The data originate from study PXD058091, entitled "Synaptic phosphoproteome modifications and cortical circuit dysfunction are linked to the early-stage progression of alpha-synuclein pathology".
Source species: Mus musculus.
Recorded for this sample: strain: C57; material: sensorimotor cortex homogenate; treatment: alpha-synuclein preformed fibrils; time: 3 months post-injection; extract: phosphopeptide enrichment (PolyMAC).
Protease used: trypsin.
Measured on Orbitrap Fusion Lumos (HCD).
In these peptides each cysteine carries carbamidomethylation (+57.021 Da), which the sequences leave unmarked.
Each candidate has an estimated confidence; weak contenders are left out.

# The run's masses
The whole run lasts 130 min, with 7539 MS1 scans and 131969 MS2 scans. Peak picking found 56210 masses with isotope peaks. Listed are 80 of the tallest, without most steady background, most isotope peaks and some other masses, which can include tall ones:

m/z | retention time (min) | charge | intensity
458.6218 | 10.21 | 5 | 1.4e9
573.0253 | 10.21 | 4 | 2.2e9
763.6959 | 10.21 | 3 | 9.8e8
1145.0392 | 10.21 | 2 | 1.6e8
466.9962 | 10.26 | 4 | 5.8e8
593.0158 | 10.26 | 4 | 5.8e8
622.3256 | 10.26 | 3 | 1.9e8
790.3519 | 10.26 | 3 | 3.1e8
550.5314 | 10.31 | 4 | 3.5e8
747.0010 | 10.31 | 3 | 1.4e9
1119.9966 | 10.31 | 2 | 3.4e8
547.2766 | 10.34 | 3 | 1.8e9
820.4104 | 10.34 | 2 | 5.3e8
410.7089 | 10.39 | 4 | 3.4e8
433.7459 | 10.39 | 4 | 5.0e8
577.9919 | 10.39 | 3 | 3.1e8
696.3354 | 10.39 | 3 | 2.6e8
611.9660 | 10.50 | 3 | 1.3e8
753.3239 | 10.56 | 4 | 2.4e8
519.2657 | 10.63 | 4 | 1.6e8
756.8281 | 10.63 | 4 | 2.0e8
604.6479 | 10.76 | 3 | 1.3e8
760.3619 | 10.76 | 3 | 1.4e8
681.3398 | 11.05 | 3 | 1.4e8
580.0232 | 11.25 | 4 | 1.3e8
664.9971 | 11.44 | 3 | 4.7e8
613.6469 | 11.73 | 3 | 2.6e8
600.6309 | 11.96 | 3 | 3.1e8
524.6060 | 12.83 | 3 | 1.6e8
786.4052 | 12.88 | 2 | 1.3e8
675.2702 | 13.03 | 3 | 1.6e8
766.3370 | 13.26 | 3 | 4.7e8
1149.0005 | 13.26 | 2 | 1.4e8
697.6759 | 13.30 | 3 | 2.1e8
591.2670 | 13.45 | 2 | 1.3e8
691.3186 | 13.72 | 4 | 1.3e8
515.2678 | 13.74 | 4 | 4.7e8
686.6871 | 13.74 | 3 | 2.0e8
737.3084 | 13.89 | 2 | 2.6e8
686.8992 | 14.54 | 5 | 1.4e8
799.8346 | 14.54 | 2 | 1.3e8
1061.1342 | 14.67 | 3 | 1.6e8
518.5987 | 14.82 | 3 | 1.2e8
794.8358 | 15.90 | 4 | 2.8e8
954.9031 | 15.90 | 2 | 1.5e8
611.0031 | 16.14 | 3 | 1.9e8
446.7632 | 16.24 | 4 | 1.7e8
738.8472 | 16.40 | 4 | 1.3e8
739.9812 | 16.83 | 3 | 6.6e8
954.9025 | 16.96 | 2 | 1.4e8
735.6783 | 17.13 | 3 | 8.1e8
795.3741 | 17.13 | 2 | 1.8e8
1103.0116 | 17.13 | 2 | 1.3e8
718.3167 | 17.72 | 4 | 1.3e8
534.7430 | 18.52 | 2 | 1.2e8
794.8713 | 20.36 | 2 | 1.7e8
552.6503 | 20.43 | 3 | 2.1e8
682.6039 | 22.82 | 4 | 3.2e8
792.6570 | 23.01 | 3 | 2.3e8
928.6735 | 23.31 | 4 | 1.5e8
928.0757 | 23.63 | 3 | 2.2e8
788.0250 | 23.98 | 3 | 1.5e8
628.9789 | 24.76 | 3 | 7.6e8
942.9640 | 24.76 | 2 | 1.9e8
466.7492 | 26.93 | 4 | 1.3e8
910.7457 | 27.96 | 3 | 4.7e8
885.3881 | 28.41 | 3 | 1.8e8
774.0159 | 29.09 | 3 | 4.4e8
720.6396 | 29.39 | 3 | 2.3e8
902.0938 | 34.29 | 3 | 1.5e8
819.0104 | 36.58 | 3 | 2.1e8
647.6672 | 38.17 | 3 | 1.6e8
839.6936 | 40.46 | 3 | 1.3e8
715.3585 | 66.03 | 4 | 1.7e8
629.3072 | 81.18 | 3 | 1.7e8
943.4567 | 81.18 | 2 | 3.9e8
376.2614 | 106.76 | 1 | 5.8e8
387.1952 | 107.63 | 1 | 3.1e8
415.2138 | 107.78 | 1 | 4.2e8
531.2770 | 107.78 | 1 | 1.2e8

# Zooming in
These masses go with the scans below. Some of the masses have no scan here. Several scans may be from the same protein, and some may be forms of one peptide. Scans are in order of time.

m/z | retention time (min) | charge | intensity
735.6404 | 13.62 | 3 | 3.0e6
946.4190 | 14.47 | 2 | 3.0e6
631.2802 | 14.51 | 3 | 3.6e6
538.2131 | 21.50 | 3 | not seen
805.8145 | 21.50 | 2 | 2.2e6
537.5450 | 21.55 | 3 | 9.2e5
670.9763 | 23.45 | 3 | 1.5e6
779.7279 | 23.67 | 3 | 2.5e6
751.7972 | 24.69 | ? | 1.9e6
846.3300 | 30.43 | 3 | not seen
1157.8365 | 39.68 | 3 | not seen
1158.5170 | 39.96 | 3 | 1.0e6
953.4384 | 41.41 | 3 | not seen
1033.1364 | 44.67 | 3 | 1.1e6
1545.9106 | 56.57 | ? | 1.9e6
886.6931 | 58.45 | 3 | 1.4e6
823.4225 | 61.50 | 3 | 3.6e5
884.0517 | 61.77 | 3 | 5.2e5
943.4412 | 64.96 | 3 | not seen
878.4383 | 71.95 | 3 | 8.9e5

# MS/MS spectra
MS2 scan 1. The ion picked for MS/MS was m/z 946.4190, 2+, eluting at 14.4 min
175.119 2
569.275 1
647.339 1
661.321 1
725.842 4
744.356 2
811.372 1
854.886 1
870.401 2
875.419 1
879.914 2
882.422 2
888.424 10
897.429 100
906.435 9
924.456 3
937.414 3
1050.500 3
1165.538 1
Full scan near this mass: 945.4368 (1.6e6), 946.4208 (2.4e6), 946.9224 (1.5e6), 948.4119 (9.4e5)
Match: LTEERDGS[Phospho]LNQSSGYR - 99%
Source protein: Tyrosine-protein kinase Fyn (Fyn, P39688)
Labelled peaks: 175.119 -> y1+; 569.275 -> y5+; 661.321 -> y12-H3PO4++; 725.842 -> y13-H3PO4++; 744.356 -> b6+; 811.372 -> y7+; 870.401 -> b8-H3PO4+; 897.429 -> p-H3PO4++; 924.456 -> y8+; 937.414 -> p-H2O++; 1050.500 -> y10-H3PO4+; 1165.538 -> y11-H3PO4+

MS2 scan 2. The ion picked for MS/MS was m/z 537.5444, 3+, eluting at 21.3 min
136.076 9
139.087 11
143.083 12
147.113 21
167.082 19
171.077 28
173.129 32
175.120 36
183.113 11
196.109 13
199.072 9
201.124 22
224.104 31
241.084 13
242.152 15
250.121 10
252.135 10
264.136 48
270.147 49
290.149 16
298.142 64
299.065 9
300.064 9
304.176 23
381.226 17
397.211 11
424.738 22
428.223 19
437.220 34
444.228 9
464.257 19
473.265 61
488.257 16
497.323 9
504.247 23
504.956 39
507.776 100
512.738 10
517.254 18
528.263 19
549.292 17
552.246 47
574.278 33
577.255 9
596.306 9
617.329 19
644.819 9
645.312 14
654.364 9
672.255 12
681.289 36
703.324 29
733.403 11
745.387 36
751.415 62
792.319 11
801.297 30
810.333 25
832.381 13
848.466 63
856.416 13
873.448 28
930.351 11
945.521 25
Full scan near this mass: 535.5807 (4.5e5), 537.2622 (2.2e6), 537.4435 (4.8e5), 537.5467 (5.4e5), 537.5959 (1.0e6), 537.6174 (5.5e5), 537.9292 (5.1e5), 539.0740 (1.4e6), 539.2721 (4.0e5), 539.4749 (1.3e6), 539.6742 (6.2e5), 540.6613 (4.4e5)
Match: RFSS[Phospho]GGEEEDFDR - 60%; RFS[Phospho]SGGEEEDFDR - 40%
Positional isomers that this scan does not fully resolve.
Source protein: Actin-binding LIM protein 3 (Ablim3, Q69ZX8)
Labelled peaks for the first candidate: 175.120 -> y1+; 196.109 -> b3++; 290.149 -> y2+; 304.176 -> b2+; 437.220 -> y3+; 517.254 -> b5-H3PO4+; 552.246 -> y4+; 574.278 -> b6-H3PO4+; 672.255 -> b6+; 681.289 -> y5+; 703.324 -> b7-H3PO4+; 792.319 -> y6-H2O+; 801.297 -> b7+; 810.333 -> y6+; 930.351 -> b8+

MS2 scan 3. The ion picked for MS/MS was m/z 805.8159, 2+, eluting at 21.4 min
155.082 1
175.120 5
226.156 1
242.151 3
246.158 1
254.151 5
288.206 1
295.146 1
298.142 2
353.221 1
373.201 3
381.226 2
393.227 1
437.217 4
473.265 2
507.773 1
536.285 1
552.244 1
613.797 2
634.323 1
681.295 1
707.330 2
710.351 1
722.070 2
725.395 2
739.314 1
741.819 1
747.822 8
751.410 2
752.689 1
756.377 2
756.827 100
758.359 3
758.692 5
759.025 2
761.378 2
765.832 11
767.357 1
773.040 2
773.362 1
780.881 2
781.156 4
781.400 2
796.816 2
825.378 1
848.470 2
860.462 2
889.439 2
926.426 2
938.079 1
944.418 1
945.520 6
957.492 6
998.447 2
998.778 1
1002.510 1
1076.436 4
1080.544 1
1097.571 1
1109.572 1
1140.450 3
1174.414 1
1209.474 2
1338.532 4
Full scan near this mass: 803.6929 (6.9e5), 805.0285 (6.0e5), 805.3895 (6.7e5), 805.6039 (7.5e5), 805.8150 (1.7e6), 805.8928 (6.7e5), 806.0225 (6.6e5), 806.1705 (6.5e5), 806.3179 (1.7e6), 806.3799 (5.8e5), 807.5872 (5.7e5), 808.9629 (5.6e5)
Match: RFS[Phospho]SGGEEEDFDR - 95%
Source protein: Actin-binding LIM protein 3 (Ablim3, Q69ZX8)
Labelled peaks: 175.120 -> y1+; 373.201 -> b3-H3PO4+; 437.217 -> y3+; 552.244 -> y4+; 756.827 -> p-H3PO4++; 796.816 -> p-H2O++; 1076.436 -> b10-H3PO4+; 1140.450 -> y10+; 1174.414 -> b10+; 1209.474 -> y11-H3PO4+; 1338.532 -> b12-H3PO4+

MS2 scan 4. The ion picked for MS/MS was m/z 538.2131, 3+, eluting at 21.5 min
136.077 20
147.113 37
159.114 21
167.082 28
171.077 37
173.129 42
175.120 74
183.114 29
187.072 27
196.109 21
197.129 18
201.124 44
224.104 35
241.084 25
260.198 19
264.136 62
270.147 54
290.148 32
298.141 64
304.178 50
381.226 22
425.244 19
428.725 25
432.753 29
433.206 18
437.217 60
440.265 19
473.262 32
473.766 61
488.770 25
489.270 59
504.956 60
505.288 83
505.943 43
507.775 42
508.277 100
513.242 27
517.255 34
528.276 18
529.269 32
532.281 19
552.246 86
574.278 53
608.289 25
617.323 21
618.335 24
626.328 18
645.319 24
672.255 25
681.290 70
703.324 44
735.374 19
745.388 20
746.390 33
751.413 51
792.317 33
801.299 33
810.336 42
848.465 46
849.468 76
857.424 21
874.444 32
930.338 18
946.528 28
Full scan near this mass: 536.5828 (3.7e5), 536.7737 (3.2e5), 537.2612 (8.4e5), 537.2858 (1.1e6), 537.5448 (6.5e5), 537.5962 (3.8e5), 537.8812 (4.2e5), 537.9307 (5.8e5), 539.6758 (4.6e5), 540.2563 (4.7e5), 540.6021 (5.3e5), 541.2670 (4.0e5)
Match: RFSS[Phospho]GGEEEDFDR via the M+2 peak - 60%; RFS[Phospho]SGGEEEDFDR via the M+2 peak - 40%
Positional isomers that this scan does not fully resolve.
Source protein: Actin-binding LIM protein 3 (Ablim3, Q69ZX8)
Labelled peaks for the first candidate: 175.120 -> y1+; 196.109 -> b3++; 290.148 -> y2+; 304.178 -> b2+; 437.217 -> y3+; 517.255 -> b5-H3PO4+; 552.246 -> y4+; 574.278 -> b6-H3PO4+; 672.255 -> b6+; 681.290 -> y5+; 703.324 -> b7-H3PO4+; 792.317 -> y6-H2O+; 801.299 -> b7+; 810.336 -> y6+; 930.338 -> b8+

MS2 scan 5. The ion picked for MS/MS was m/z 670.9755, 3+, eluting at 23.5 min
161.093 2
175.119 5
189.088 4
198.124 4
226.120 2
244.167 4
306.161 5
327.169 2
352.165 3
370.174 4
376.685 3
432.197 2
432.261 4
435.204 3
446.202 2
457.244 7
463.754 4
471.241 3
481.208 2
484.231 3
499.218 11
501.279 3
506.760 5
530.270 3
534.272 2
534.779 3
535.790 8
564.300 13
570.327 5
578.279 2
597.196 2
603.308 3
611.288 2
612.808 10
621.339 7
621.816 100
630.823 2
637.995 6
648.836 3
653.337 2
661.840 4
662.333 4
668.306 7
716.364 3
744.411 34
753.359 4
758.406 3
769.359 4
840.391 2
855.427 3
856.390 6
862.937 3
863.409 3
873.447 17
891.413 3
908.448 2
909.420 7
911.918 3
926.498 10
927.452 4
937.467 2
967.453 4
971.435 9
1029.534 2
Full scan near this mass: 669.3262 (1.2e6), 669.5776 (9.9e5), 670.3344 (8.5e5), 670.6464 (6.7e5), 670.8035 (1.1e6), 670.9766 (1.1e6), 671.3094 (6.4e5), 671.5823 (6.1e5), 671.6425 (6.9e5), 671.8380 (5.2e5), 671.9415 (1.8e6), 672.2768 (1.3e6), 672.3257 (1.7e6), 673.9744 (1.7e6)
Match: no reliable match

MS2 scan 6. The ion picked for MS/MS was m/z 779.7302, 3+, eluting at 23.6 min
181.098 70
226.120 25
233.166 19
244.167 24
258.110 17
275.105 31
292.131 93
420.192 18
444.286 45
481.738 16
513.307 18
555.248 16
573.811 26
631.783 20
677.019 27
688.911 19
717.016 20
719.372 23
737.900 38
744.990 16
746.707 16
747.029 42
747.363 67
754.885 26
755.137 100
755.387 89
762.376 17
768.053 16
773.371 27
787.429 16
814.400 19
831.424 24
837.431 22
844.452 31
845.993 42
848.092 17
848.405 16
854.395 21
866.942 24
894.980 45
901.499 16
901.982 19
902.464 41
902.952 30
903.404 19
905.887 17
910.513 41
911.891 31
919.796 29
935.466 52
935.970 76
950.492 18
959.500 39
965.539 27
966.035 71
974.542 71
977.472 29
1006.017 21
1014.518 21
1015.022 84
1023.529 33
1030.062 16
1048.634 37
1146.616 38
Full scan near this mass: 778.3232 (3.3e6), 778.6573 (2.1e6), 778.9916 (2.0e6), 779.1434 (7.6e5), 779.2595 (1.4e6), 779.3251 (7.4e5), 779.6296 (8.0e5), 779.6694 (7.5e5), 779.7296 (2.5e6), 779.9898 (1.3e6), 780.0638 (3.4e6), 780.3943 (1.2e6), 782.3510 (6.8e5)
Match: YQQETNVSQLPGRPKS[Phospho]PLSK - 85%
Source protein: Protein TANC2 (Tanc2, A2A690)
Labelled peaks: 275.105 -> b2-NH3+; 292.131 -> b2+; 420.192 -> b3+; 444.286 -> y4+; 513.307 -> y5-H3PO4+; 573.811 -> y10++; 688.911 -> y13-H3PO4++; 737.900 -> y13++; 787.429 -> y14++; 844.452 -> y15++; 845.993 -> y16-H3PO4++; 894.980 -> y16++; 910.513 -> y17-H3PO4++; 950.492 -> y17-H2O++; 959.500 -> y17++; 974.542 -> y18-H3PO4++; 1014.518 -> y18-H2O++; 1015.022 -> y18-NH3++; 1023.529 -> y18++; 1048.634 -> y10-H3PO4+; 1146.616 -> y10+

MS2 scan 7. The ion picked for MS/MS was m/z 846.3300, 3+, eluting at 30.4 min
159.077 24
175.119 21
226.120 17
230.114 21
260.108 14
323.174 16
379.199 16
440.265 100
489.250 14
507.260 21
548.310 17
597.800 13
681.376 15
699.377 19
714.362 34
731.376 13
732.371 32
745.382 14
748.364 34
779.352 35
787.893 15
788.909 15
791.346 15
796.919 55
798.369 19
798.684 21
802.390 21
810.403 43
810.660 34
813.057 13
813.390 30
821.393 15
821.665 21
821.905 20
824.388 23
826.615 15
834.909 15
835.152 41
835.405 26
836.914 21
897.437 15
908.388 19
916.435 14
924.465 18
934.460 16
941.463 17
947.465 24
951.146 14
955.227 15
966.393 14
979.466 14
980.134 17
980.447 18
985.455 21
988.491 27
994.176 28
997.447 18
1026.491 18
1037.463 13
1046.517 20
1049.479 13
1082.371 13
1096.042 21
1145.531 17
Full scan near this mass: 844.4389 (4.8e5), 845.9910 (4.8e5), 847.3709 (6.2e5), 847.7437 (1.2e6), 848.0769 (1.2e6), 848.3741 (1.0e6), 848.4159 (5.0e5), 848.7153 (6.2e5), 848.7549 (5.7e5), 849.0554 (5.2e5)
Match: AGPPPSPGAPS[Phospho]DDDDDDAGTT[Phospho]PPAR via the M+1 peak - 70%; AGPPPSPGAPS[Phospho]DDDDDDAGT[Phospho]TPPAR via the M+1 peak - 10%; AGPPPS[Phospho]PGAPSDDDDDDAGTT[Phospho]PPAR via the M+1 peak - 10%
Positional isomers that this scan does not fully resolve.
Source protein: Beta-1 adrenergic receptor (Adrb1, P34971)
Labelled peaks for the first candidate: 175.119 -> y1+; 226.120 -> b3+; 230.114 -> internal-AGT; 323.174 -> b4+; 379.199 -> internal-PPPS; 440.265 -> y4+; 489.250 -> b6-H2O+; 507.260 -> b6+; 681.376 -> y7-H3PO4+; 714.362 -> b9-H2O+; 732.371 -> b9+; 779.352 -> y7+

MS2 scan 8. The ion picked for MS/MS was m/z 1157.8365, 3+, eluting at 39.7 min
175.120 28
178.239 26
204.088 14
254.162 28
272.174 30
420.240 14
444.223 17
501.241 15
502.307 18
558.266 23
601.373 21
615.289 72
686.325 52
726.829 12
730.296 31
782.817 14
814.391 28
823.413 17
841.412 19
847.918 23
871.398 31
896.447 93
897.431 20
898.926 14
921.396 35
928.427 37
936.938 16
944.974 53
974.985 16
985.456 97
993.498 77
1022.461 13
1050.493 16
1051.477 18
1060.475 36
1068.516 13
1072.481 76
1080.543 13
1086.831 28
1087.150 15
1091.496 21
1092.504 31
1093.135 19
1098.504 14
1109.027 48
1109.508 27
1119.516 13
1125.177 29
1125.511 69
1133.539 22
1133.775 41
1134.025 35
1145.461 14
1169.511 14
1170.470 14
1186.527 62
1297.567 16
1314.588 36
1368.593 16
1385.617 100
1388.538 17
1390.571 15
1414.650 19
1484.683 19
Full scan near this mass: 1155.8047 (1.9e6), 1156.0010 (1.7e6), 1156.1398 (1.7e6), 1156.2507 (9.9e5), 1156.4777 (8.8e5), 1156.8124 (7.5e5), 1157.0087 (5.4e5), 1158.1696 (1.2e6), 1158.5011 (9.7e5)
Match: YYSEGES[Phospho]AGGGSSSSPPPPLVAQNSGGGGAAGGGPGDR - 35%; YYS[Phospho]EGESAGGGSSSSPPPPLVAQNSGGGGAAGGGPGDR - 30%; YYSEGESAGGGSSSS[Phospho]PPPPLVAQNSGGGGAAGGGPGDR - 10%; YYSEGESAGGGSS[Phospho]SSPPPPLVAQNSGGGGAAGGGPGDR - 10%
Positional isomers that this scan does not fully resolve.
Source protein: DDHD domain containing 1 (Ddhd1, F8WIJ5)
Labelled peaks for the first candidate: 175.120 -> y1+; 444.223 -> y4+; 501.241 -> y5+; 502.307 -> internal-PPPPL; 558.266 -> y6+; 601.373 -> internal-PPPPLV; 615.289 -> y7+; 686.325 -> y8+; 814.391 -> y10+; 847.918 -> y20++; 871.398 -> y11+; 896.447 -> y21++; 928.427 -> y12+; 944.974 -> y22++; 985.456 -> y13+; 993.498 -> y23++; 1072.481 -> y14+; 1080.543 -> y25++; 1125.177 -> p-H3PO4+++; 1125.511 -> p-H3PO4+++ 13C; 1169.511 -> y15-NH3+; 1186.527 -> y15+; 1297.567 -> y16-NH3+; 1314.588 -> y16+; 1368.593 -> y17-NH3+; 1385.617 -> y17+; 1388.538 -> b15-H3PO4+; 1484.683 -> y18+

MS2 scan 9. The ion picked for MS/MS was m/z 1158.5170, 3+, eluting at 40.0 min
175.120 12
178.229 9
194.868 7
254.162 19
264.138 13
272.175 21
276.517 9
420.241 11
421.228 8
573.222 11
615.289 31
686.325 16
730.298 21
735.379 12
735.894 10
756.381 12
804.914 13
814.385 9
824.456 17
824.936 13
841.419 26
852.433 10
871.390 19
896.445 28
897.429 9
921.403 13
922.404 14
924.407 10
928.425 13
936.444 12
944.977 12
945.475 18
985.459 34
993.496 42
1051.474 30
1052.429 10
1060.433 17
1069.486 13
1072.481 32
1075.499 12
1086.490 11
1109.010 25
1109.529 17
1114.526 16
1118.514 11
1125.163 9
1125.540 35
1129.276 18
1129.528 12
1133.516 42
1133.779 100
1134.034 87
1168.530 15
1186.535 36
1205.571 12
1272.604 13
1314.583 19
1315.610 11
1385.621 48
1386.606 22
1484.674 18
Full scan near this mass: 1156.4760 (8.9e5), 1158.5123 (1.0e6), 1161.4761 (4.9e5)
Match: YY[Phospho]SEGESAGGGSSSSPPPPLVAQNSGGGGAAGGGPGDR via the M+2 peak - 35%; YYS[Phospho]EGESAGGGSSSSPPPPLVAQNSGGGGAAGGGPGDR via the M+2 peak - 15%; YYSEGES[Phospho]AGGGSSSSPPPPLVAQNSGGGGAAGGGPGDR via the M+2 peak - 15%; YYSEGESAGGGSSSS[Phospho]PPPPLVAQNSGGGGAAGGGPGDR via the M+2 peak - 10%
Positional isomers that this scan does not fully resolve.
Source protein: DDHD domain containing 1 (Ddhd1, F8WIJ5), if the peptide is right
Labelled peaks for the first candidate: 175.120 -> y1+; 615.289 -> y7+; 686.325 -> y8+; 814.385 -> y10+; 896.445 -> y21++; 928.425 -> y12+; 944.977 -> y22++; 945.475 -> y22++ 13C; 993.496 -> y23++; 1072.481 -> y14+; 1186.535 -> y15+; 1314.583 -> y16+; 1385.621 -> y17+

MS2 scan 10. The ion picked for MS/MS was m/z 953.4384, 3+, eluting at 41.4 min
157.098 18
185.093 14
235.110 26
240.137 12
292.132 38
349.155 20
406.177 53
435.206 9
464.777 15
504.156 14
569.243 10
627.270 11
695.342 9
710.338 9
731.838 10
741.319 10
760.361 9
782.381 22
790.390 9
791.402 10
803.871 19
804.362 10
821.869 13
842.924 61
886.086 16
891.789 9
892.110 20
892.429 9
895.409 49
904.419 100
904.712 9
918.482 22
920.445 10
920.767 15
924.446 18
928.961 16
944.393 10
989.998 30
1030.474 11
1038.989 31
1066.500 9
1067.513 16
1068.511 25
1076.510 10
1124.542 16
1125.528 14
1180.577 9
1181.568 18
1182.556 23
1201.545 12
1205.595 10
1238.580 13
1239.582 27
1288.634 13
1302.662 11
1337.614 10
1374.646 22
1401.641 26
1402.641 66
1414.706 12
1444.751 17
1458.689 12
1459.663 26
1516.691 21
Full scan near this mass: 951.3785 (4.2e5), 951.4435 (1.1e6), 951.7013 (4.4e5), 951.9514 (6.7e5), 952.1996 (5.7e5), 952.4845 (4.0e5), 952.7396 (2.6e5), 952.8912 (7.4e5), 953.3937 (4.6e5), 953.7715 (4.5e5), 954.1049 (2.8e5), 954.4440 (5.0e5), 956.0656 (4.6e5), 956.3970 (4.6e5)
Match: SPPDQS[Phospho]AVPNTPPSTPVKLEEGDGCAK - 35%
Labelled peaks: 157.098 -> a2+; 185.093 -> b2+; 435.206 -> y4+; 842.924 -> y16++; 989.998 -> y19-H2O++; 1076.510 -> b11-H3PO4+; 1205.595 -> y11+; 1288.634 -> y25-H3PO4++; 1302.662 -> y12+; 1337.614 -> y25++; 1458.689 -> b15-H3PO4+

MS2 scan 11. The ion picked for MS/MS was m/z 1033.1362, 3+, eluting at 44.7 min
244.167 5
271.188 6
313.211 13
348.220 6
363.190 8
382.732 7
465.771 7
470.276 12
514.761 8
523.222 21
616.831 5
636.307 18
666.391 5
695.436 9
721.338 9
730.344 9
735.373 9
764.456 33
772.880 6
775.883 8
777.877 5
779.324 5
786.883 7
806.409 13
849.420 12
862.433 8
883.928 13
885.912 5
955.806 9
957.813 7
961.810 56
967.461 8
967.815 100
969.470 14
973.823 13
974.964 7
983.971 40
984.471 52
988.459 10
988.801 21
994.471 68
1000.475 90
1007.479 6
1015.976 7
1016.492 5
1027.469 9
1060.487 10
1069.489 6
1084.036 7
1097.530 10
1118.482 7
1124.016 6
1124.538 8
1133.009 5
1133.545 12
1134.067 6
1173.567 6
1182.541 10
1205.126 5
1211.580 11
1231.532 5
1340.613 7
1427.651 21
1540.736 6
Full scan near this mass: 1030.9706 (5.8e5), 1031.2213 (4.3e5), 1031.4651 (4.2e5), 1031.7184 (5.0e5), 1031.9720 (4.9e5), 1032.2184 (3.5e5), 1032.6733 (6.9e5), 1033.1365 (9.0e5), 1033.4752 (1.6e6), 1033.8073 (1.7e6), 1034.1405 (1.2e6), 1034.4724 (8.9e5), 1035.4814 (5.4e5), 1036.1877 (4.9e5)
Match: RRPVSVS[Phospho]PS[Phospho]SSQEISENQYAVICSEK - 50%; RRPVSVS[Phospho]PSSS[Phospho]QEISENQYAVICSEK - 35%; RRPVSVS[Phospho]PSS[Phospho]SQEISENQYAVICSEK - 15%
Positional isomers that this scan does not fully resolve.
Source protein: Syntaxin-binding protein 5 (Stxbp5, Q8K400)
Labelled peaks for the first candidate: 313.211 -> b2+; 348.220 -> b6++; 363.190 -> y3+; 382.732 -> b7-H3PO4++; 514.761 -> b9-H3PO4++; 523.222 -> y4+; 636.307 -> y5+; 695.436 -> b6+; 730.344 -> b13-H3PO4++; 735.373 -> y6+; 764.456 -> b7-H3PO4+; 779.324 -> b13++; 786.883 -> b14-H3PO4++; 806.409 -> y7+; 862.433 -> b7+; 969.470 -> y8+; 1000.475 -> p-H3PO4+++; 1015.976 -> b18-H3PO4++; 1027.469 -> p-NH3+++; 1069.489 -> y19-H3PO4++; 1097.530 -> y9+; 1118.482 -> y19++; 1133.009 -> b20-H3PO4++; 1182.541 -> b21-H3PO4++; 1211.580 -> y10+; 1231.532 -> b21++; 1340.613 -> y11+; 1427.651 -> y12+; 1540.736 -> y13+

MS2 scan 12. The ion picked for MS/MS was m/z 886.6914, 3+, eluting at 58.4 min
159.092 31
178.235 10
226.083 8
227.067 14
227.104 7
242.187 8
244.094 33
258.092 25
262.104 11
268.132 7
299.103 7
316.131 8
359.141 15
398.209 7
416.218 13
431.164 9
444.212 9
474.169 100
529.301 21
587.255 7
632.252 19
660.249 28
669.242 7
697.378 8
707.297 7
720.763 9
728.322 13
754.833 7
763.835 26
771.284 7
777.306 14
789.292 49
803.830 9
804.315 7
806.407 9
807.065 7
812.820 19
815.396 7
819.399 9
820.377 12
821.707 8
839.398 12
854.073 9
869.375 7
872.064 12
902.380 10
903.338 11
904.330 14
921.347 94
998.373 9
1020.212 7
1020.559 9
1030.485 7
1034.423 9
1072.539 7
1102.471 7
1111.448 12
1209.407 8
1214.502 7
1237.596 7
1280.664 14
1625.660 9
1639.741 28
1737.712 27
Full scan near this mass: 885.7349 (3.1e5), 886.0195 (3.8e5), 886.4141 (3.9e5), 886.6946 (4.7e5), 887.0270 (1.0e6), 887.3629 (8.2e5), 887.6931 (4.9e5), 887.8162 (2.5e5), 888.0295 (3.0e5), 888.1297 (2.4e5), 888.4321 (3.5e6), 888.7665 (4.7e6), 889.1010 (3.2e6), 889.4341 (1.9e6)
Match: IKEASPES[Phospho]EDEEEALPCTDWEN - 55%; IKEAS[Phospho]PESEDEEEALPCTDWEN - 30%
Positional isomers that this scan does not fully resolve.
Source protein: Junction-mediating and -regulatory protein (Jmy, Q9QXM1)
Labelled peaks for the first candidate: 159.092 -> immonium W; 227.104 -> internal-PE; 242.187 -> b2+; 244.094 -> y2-H2O+; 258.092 -> internal-PC; 262.104 -> y2+; 316.131 -> internal-WE; 359.141 -> internal-PCT; 416.218 -> internal-KEAS; 431.164 -> y3-NH3+; 474.169 -> internal-PCTD; 529.301 -> b5+; 660.249 -> internal-PCTDW; 728.322 -> b13-H3PO4++; 763.835 -> b14-H3PO4++; 777.306 -> b13++; 789.292 -> internal-PCTDWE; 804.315 -> b14-NH3++; 812.820 -> b14++; 820.377 -> b15-H3PO4++; 869.375 -> b15++; 903.338 -> y7-H2O+; 904.330 -> y7-NH3+; 921.347 -> y7+; 1034.423 -> y8+; 1214.502 -> b21-H3PO4++; 1639.741 -> b15-H3PO4+; 1737.712 -> b15+

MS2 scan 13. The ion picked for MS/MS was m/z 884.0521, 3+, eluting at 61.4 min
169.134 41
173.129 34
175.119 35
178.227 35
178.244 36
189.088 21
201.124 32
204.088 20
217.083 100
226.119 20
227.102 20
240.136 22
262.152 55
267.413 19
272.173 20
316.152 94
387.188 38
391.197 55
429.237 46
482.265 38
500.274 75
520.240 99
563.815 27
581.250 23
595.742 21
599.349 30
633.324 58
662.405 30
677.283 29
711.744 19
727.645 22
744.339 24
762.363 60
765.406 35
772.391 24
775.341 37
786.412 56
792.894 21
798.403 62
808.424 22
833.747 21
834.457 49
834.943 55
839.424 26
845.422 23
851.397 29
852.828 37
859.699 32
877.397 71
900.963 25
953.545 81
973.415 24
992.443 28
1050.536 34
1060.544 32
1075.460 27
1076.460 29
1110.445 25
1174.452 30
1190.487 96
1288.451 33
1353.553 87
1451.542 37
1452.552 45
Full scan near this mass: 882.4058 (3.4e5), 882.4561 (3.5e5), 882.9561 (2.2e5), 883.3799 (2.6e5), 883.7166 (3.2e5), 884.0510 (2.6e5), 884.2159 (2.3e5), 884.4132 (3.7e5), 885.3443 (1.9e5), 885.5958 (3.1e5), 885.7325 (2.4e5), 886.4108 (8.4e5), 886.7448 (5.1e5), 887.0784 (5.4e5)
Match: unidentified

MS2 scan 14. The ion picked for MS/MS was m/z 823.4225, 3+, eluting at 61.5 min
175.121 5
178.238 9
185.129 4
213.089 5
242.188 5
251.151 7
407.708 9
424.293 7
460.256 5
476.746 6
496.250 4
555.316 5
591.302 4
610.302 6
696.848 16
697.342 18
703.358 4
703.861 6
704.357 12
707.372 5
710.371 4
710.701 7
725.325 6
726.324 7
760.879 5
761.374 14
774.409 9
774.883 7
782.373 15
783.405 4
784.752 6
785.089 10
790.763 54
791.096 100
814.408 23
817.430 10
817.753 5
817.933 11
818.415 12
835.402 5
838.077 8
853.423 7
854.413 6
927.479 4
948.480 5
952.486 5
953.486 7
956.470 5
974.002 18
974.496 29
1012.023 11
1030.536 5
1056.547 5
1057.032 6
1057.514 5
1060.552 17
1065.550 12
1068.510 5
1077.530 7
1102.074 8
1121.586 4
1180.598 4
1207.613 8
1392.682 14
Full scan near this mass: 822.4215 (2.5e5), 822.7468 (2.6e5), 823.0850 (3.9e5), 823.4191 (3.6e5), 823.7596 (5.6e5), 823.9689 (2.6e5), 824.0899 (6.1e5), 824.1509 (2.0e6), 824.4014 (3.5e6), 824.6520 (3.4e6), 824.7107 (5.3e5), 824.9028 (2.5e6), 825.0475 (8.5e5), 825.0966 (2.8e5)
Match: KLS[Phospho]LPTDLKPDLDVKDNSFSR - 99%
Source protein: Syntaxin-binding protein 5 (Stxbp5, Q8K400)
Labelled peaks: 175.121 -> y1+; 242.188 -> b2+; 424.293 -> b4-H3PO4+; 476.746 -> y8++; 496.250 -> y4+; 555.316 -> internal-PTDLK; 610.302 -> y5+; 696.848 -> y12++; 725.325 -> y6+; 760.879 -> y13++; 790.763 -> p-H3PO4+++; 791.096 -> p-H3PO4+++ 13C; 817.430 -> y14++; 817.753 -> p-NH3+++; 817.933 -> y14++ 13C; 835.402 -> b7+; 853.423 -> y7+; 948.480 -> b8+; 952.486 -> y8+; 974.002 -> y17++; 974.496 -> y17++ 13C; 1030.536 -> b18++; 1121.586 -> y20-H3PO4++; 1180.598 -> y10+; 1392.682 -> y12+

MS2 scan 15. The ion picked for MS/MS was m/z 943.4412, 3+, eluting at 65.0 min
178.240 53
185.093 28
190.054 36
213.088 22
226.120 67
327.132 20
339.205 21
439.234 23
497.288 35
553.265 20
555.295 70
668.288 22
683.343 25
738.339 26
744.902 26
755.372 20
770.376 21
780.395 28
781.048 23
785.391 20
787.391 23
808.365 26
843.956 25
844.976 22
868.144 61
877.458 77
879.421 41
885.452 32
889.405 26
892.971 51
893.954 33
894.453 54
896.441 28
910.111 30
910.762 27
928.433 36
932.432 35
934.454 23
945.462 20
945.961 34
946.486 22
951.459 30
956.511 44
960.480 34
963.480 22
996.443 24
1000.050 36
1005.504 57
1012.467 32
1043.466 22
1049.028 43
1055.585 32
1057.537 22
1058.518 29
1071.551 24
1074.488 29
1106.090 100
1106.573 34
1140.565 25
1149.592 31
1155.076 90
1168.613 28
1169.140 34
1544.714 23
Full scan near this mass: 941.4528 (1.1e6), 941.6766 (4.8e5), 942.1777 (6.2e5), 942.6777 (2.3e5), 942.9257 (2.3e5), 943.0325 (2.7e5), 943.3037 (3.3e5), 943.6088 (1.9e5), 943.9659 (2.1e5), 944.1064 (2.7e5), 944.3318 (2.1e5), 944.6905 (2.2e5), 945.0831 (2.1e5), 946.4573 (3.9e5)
Match: [Acetyl]-M[Oxidation]ENSPDSPQPLELGVAAGRVS[Phospho]PPEGR - 90%
Source protein: Ubiquitin carboxyl-terminal hydrolase MINDY-2 (Mindy2, Q6PDI6)
Labelled peaks: 190.054 -> b1+; 339.205 -> internal-QPL; 553.265 -> y10++; 555.295 -> y5+; 843.956 -> y17-H3PO4++; 892.971 -> y17++; 910.762 -> p-H3PO4+++; 956.511 -> y19-H3PO4++; 1000.050 -> y20-H3PO4++; 1005.504 -> y19++; 1049.028 -> y20++; 1057.537 -> y21-H3PO4++; 1106.090 -> y22-H3PO4++; 1149.592 -> y23-H3PO4++; 1155.076 -> y22++

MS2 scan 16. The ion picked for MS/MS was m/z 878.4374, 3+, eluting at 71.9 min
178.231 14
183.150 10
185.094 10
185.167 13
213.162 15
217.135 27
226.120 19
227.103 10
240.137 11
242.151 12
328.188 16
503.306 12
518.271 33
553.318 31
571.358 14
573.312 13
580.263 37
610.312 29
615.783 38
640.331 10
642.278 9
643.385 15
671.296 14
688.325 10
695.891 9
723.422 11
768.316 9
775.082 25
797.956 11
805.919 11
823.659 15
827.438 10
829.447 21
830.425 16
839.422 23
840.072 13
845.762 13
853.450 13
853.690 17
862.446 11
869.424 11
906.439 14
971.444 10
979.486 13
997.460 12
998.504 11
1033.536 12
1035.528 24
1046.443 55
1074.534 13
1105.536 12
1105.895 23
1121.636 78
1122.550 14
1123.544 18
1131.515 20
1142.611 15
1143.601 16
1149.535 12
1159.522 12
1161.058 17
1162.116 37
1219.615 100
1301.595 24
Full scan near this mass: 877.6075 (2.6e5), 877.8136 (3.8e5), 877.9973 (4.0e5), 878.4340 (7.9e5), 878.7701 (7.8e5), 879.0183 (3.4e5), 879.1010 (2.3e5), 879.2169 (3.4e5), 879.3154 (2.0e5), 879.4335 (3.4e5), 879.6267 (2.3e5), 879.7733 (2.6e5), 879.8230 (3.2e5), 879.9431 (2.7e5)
Match: EPTSVSDSENIAAIPSPVTS[Phospho]PVLSR - 75%; EPTSVSDSENIAAIPSPVT[Phospho]SPVLSR - 15%
Positional isomers that this scan does not fully resolve.
Source protein: DDHD domain containing 1 (Ddhd1, F8WIJ5)
Labelled peaks for the first candidate: 227.103 -> b2+; 518.271 -> y9++; 571.358 -> y5+; 610.312 -> y11++; 839.422 -> y7+; 845.762 -> p-H3PO4+++; 1035.528 -> y9+; 1046.443 -> b10+; 1105.536 -> y10-NH3+; 1121.636 -> y11-H3PO4+; 1122.550 -> y10+; 1159.522 -> b11+; 1219.615 -> y11+; 1301.595 -> b13+

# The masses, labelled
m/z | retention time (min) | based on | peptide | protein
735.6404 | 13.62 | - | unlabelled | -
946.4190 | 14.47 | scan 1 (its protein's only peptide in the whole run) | LTEERDGS[Phospho]LNQSSGYR | Fyn (rests on one peptide)
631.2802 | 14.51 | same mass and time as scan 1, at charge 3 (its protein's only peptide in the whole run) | LTEERDGS[Phospho]LNQSSGYR | Fyn (rests on one peptide)
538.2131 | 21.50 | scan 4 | RFSS[Phospho]GGEEEDFDR via the M+2 peak (site uncertain) | Ablim3
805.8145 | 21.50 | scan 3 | RFS[Phospho]SGGEEEDFDR | Ablim3
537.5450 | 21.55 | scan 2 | RFSS[Phospho]GGEEEDFDR (site uncertain) | Ablim3
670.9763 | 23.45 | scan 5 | unlabelled | -
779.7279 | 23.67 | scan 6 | YQQETNVSQLPGRPKS[Phospho]PLSK | Tanc2
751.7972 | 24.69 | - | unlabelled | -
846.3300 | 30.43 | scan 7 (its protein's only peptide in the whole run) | AGPPPSPGAPS[Phospho]DDDDDDAGTT[Phospho]PPAR via the M+1 peak (site uncertain) | Adrb1 (rests on one peptide)
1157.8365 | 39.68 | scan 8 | YYSEGES[Phospho]AGGGSSSSPPPPLVAQNSGGGGAAGGGPGDR (site uncertain) | Ddhd1
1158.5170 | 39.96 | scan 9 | YY[Phospho]SEGESAGGGSSSSPPPPLVAQNSGGGGAAGGGPGDR via the M+2 peak (only a guess) | Ddhd1, if the peptide is right
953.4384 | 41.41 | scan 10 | SPPDQS[Phospho]AVPNTPPSTPVKLEEGDGCAK (only a guess) | -
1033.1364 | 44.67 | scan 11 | RRPVSVS[Phospho]PS[Phospho]SSQEISENQYAVICSEK (site uncertain) | Stxbp5
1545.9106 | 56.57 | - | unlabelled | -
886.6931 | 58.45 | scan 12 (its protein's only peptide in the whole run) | IKEASPES[Phospho]EDEEEALPCTDWEN (site uncertain) | Jmy (rests on one peptide)
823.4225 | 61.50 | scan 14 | KLS[Phospho]LPTDLKPDLDVKDNSFSR | Stxbp5
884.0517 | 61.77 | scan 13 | unlabelled | -
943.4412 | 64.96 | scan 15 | [Acetyl]-M[Oxidation]ENSPDSPQPLELGVAAGRVS[Phospho]PPEGR | Mindy2
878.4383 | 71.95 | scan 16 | EPTSVSDSENIAAIPSPVTS[Phospho]PVLSR (site uncertain) | Ddhd1

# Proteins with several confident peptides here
- Scans 8 and 16: 2 peptides of DDHD domain containing 1 (Ddhd1, F8WIJ5). These scans cover residues 93-130 and 726-750 of its 918 residues. Scan 9 may belong here too.
- Scans 11 and 14: 2 peptides of Syntaxin-binding protein 5 (Stxbp5, Q8K400). These scans cover residues 758-778 and 897-922 of its 1152 residues.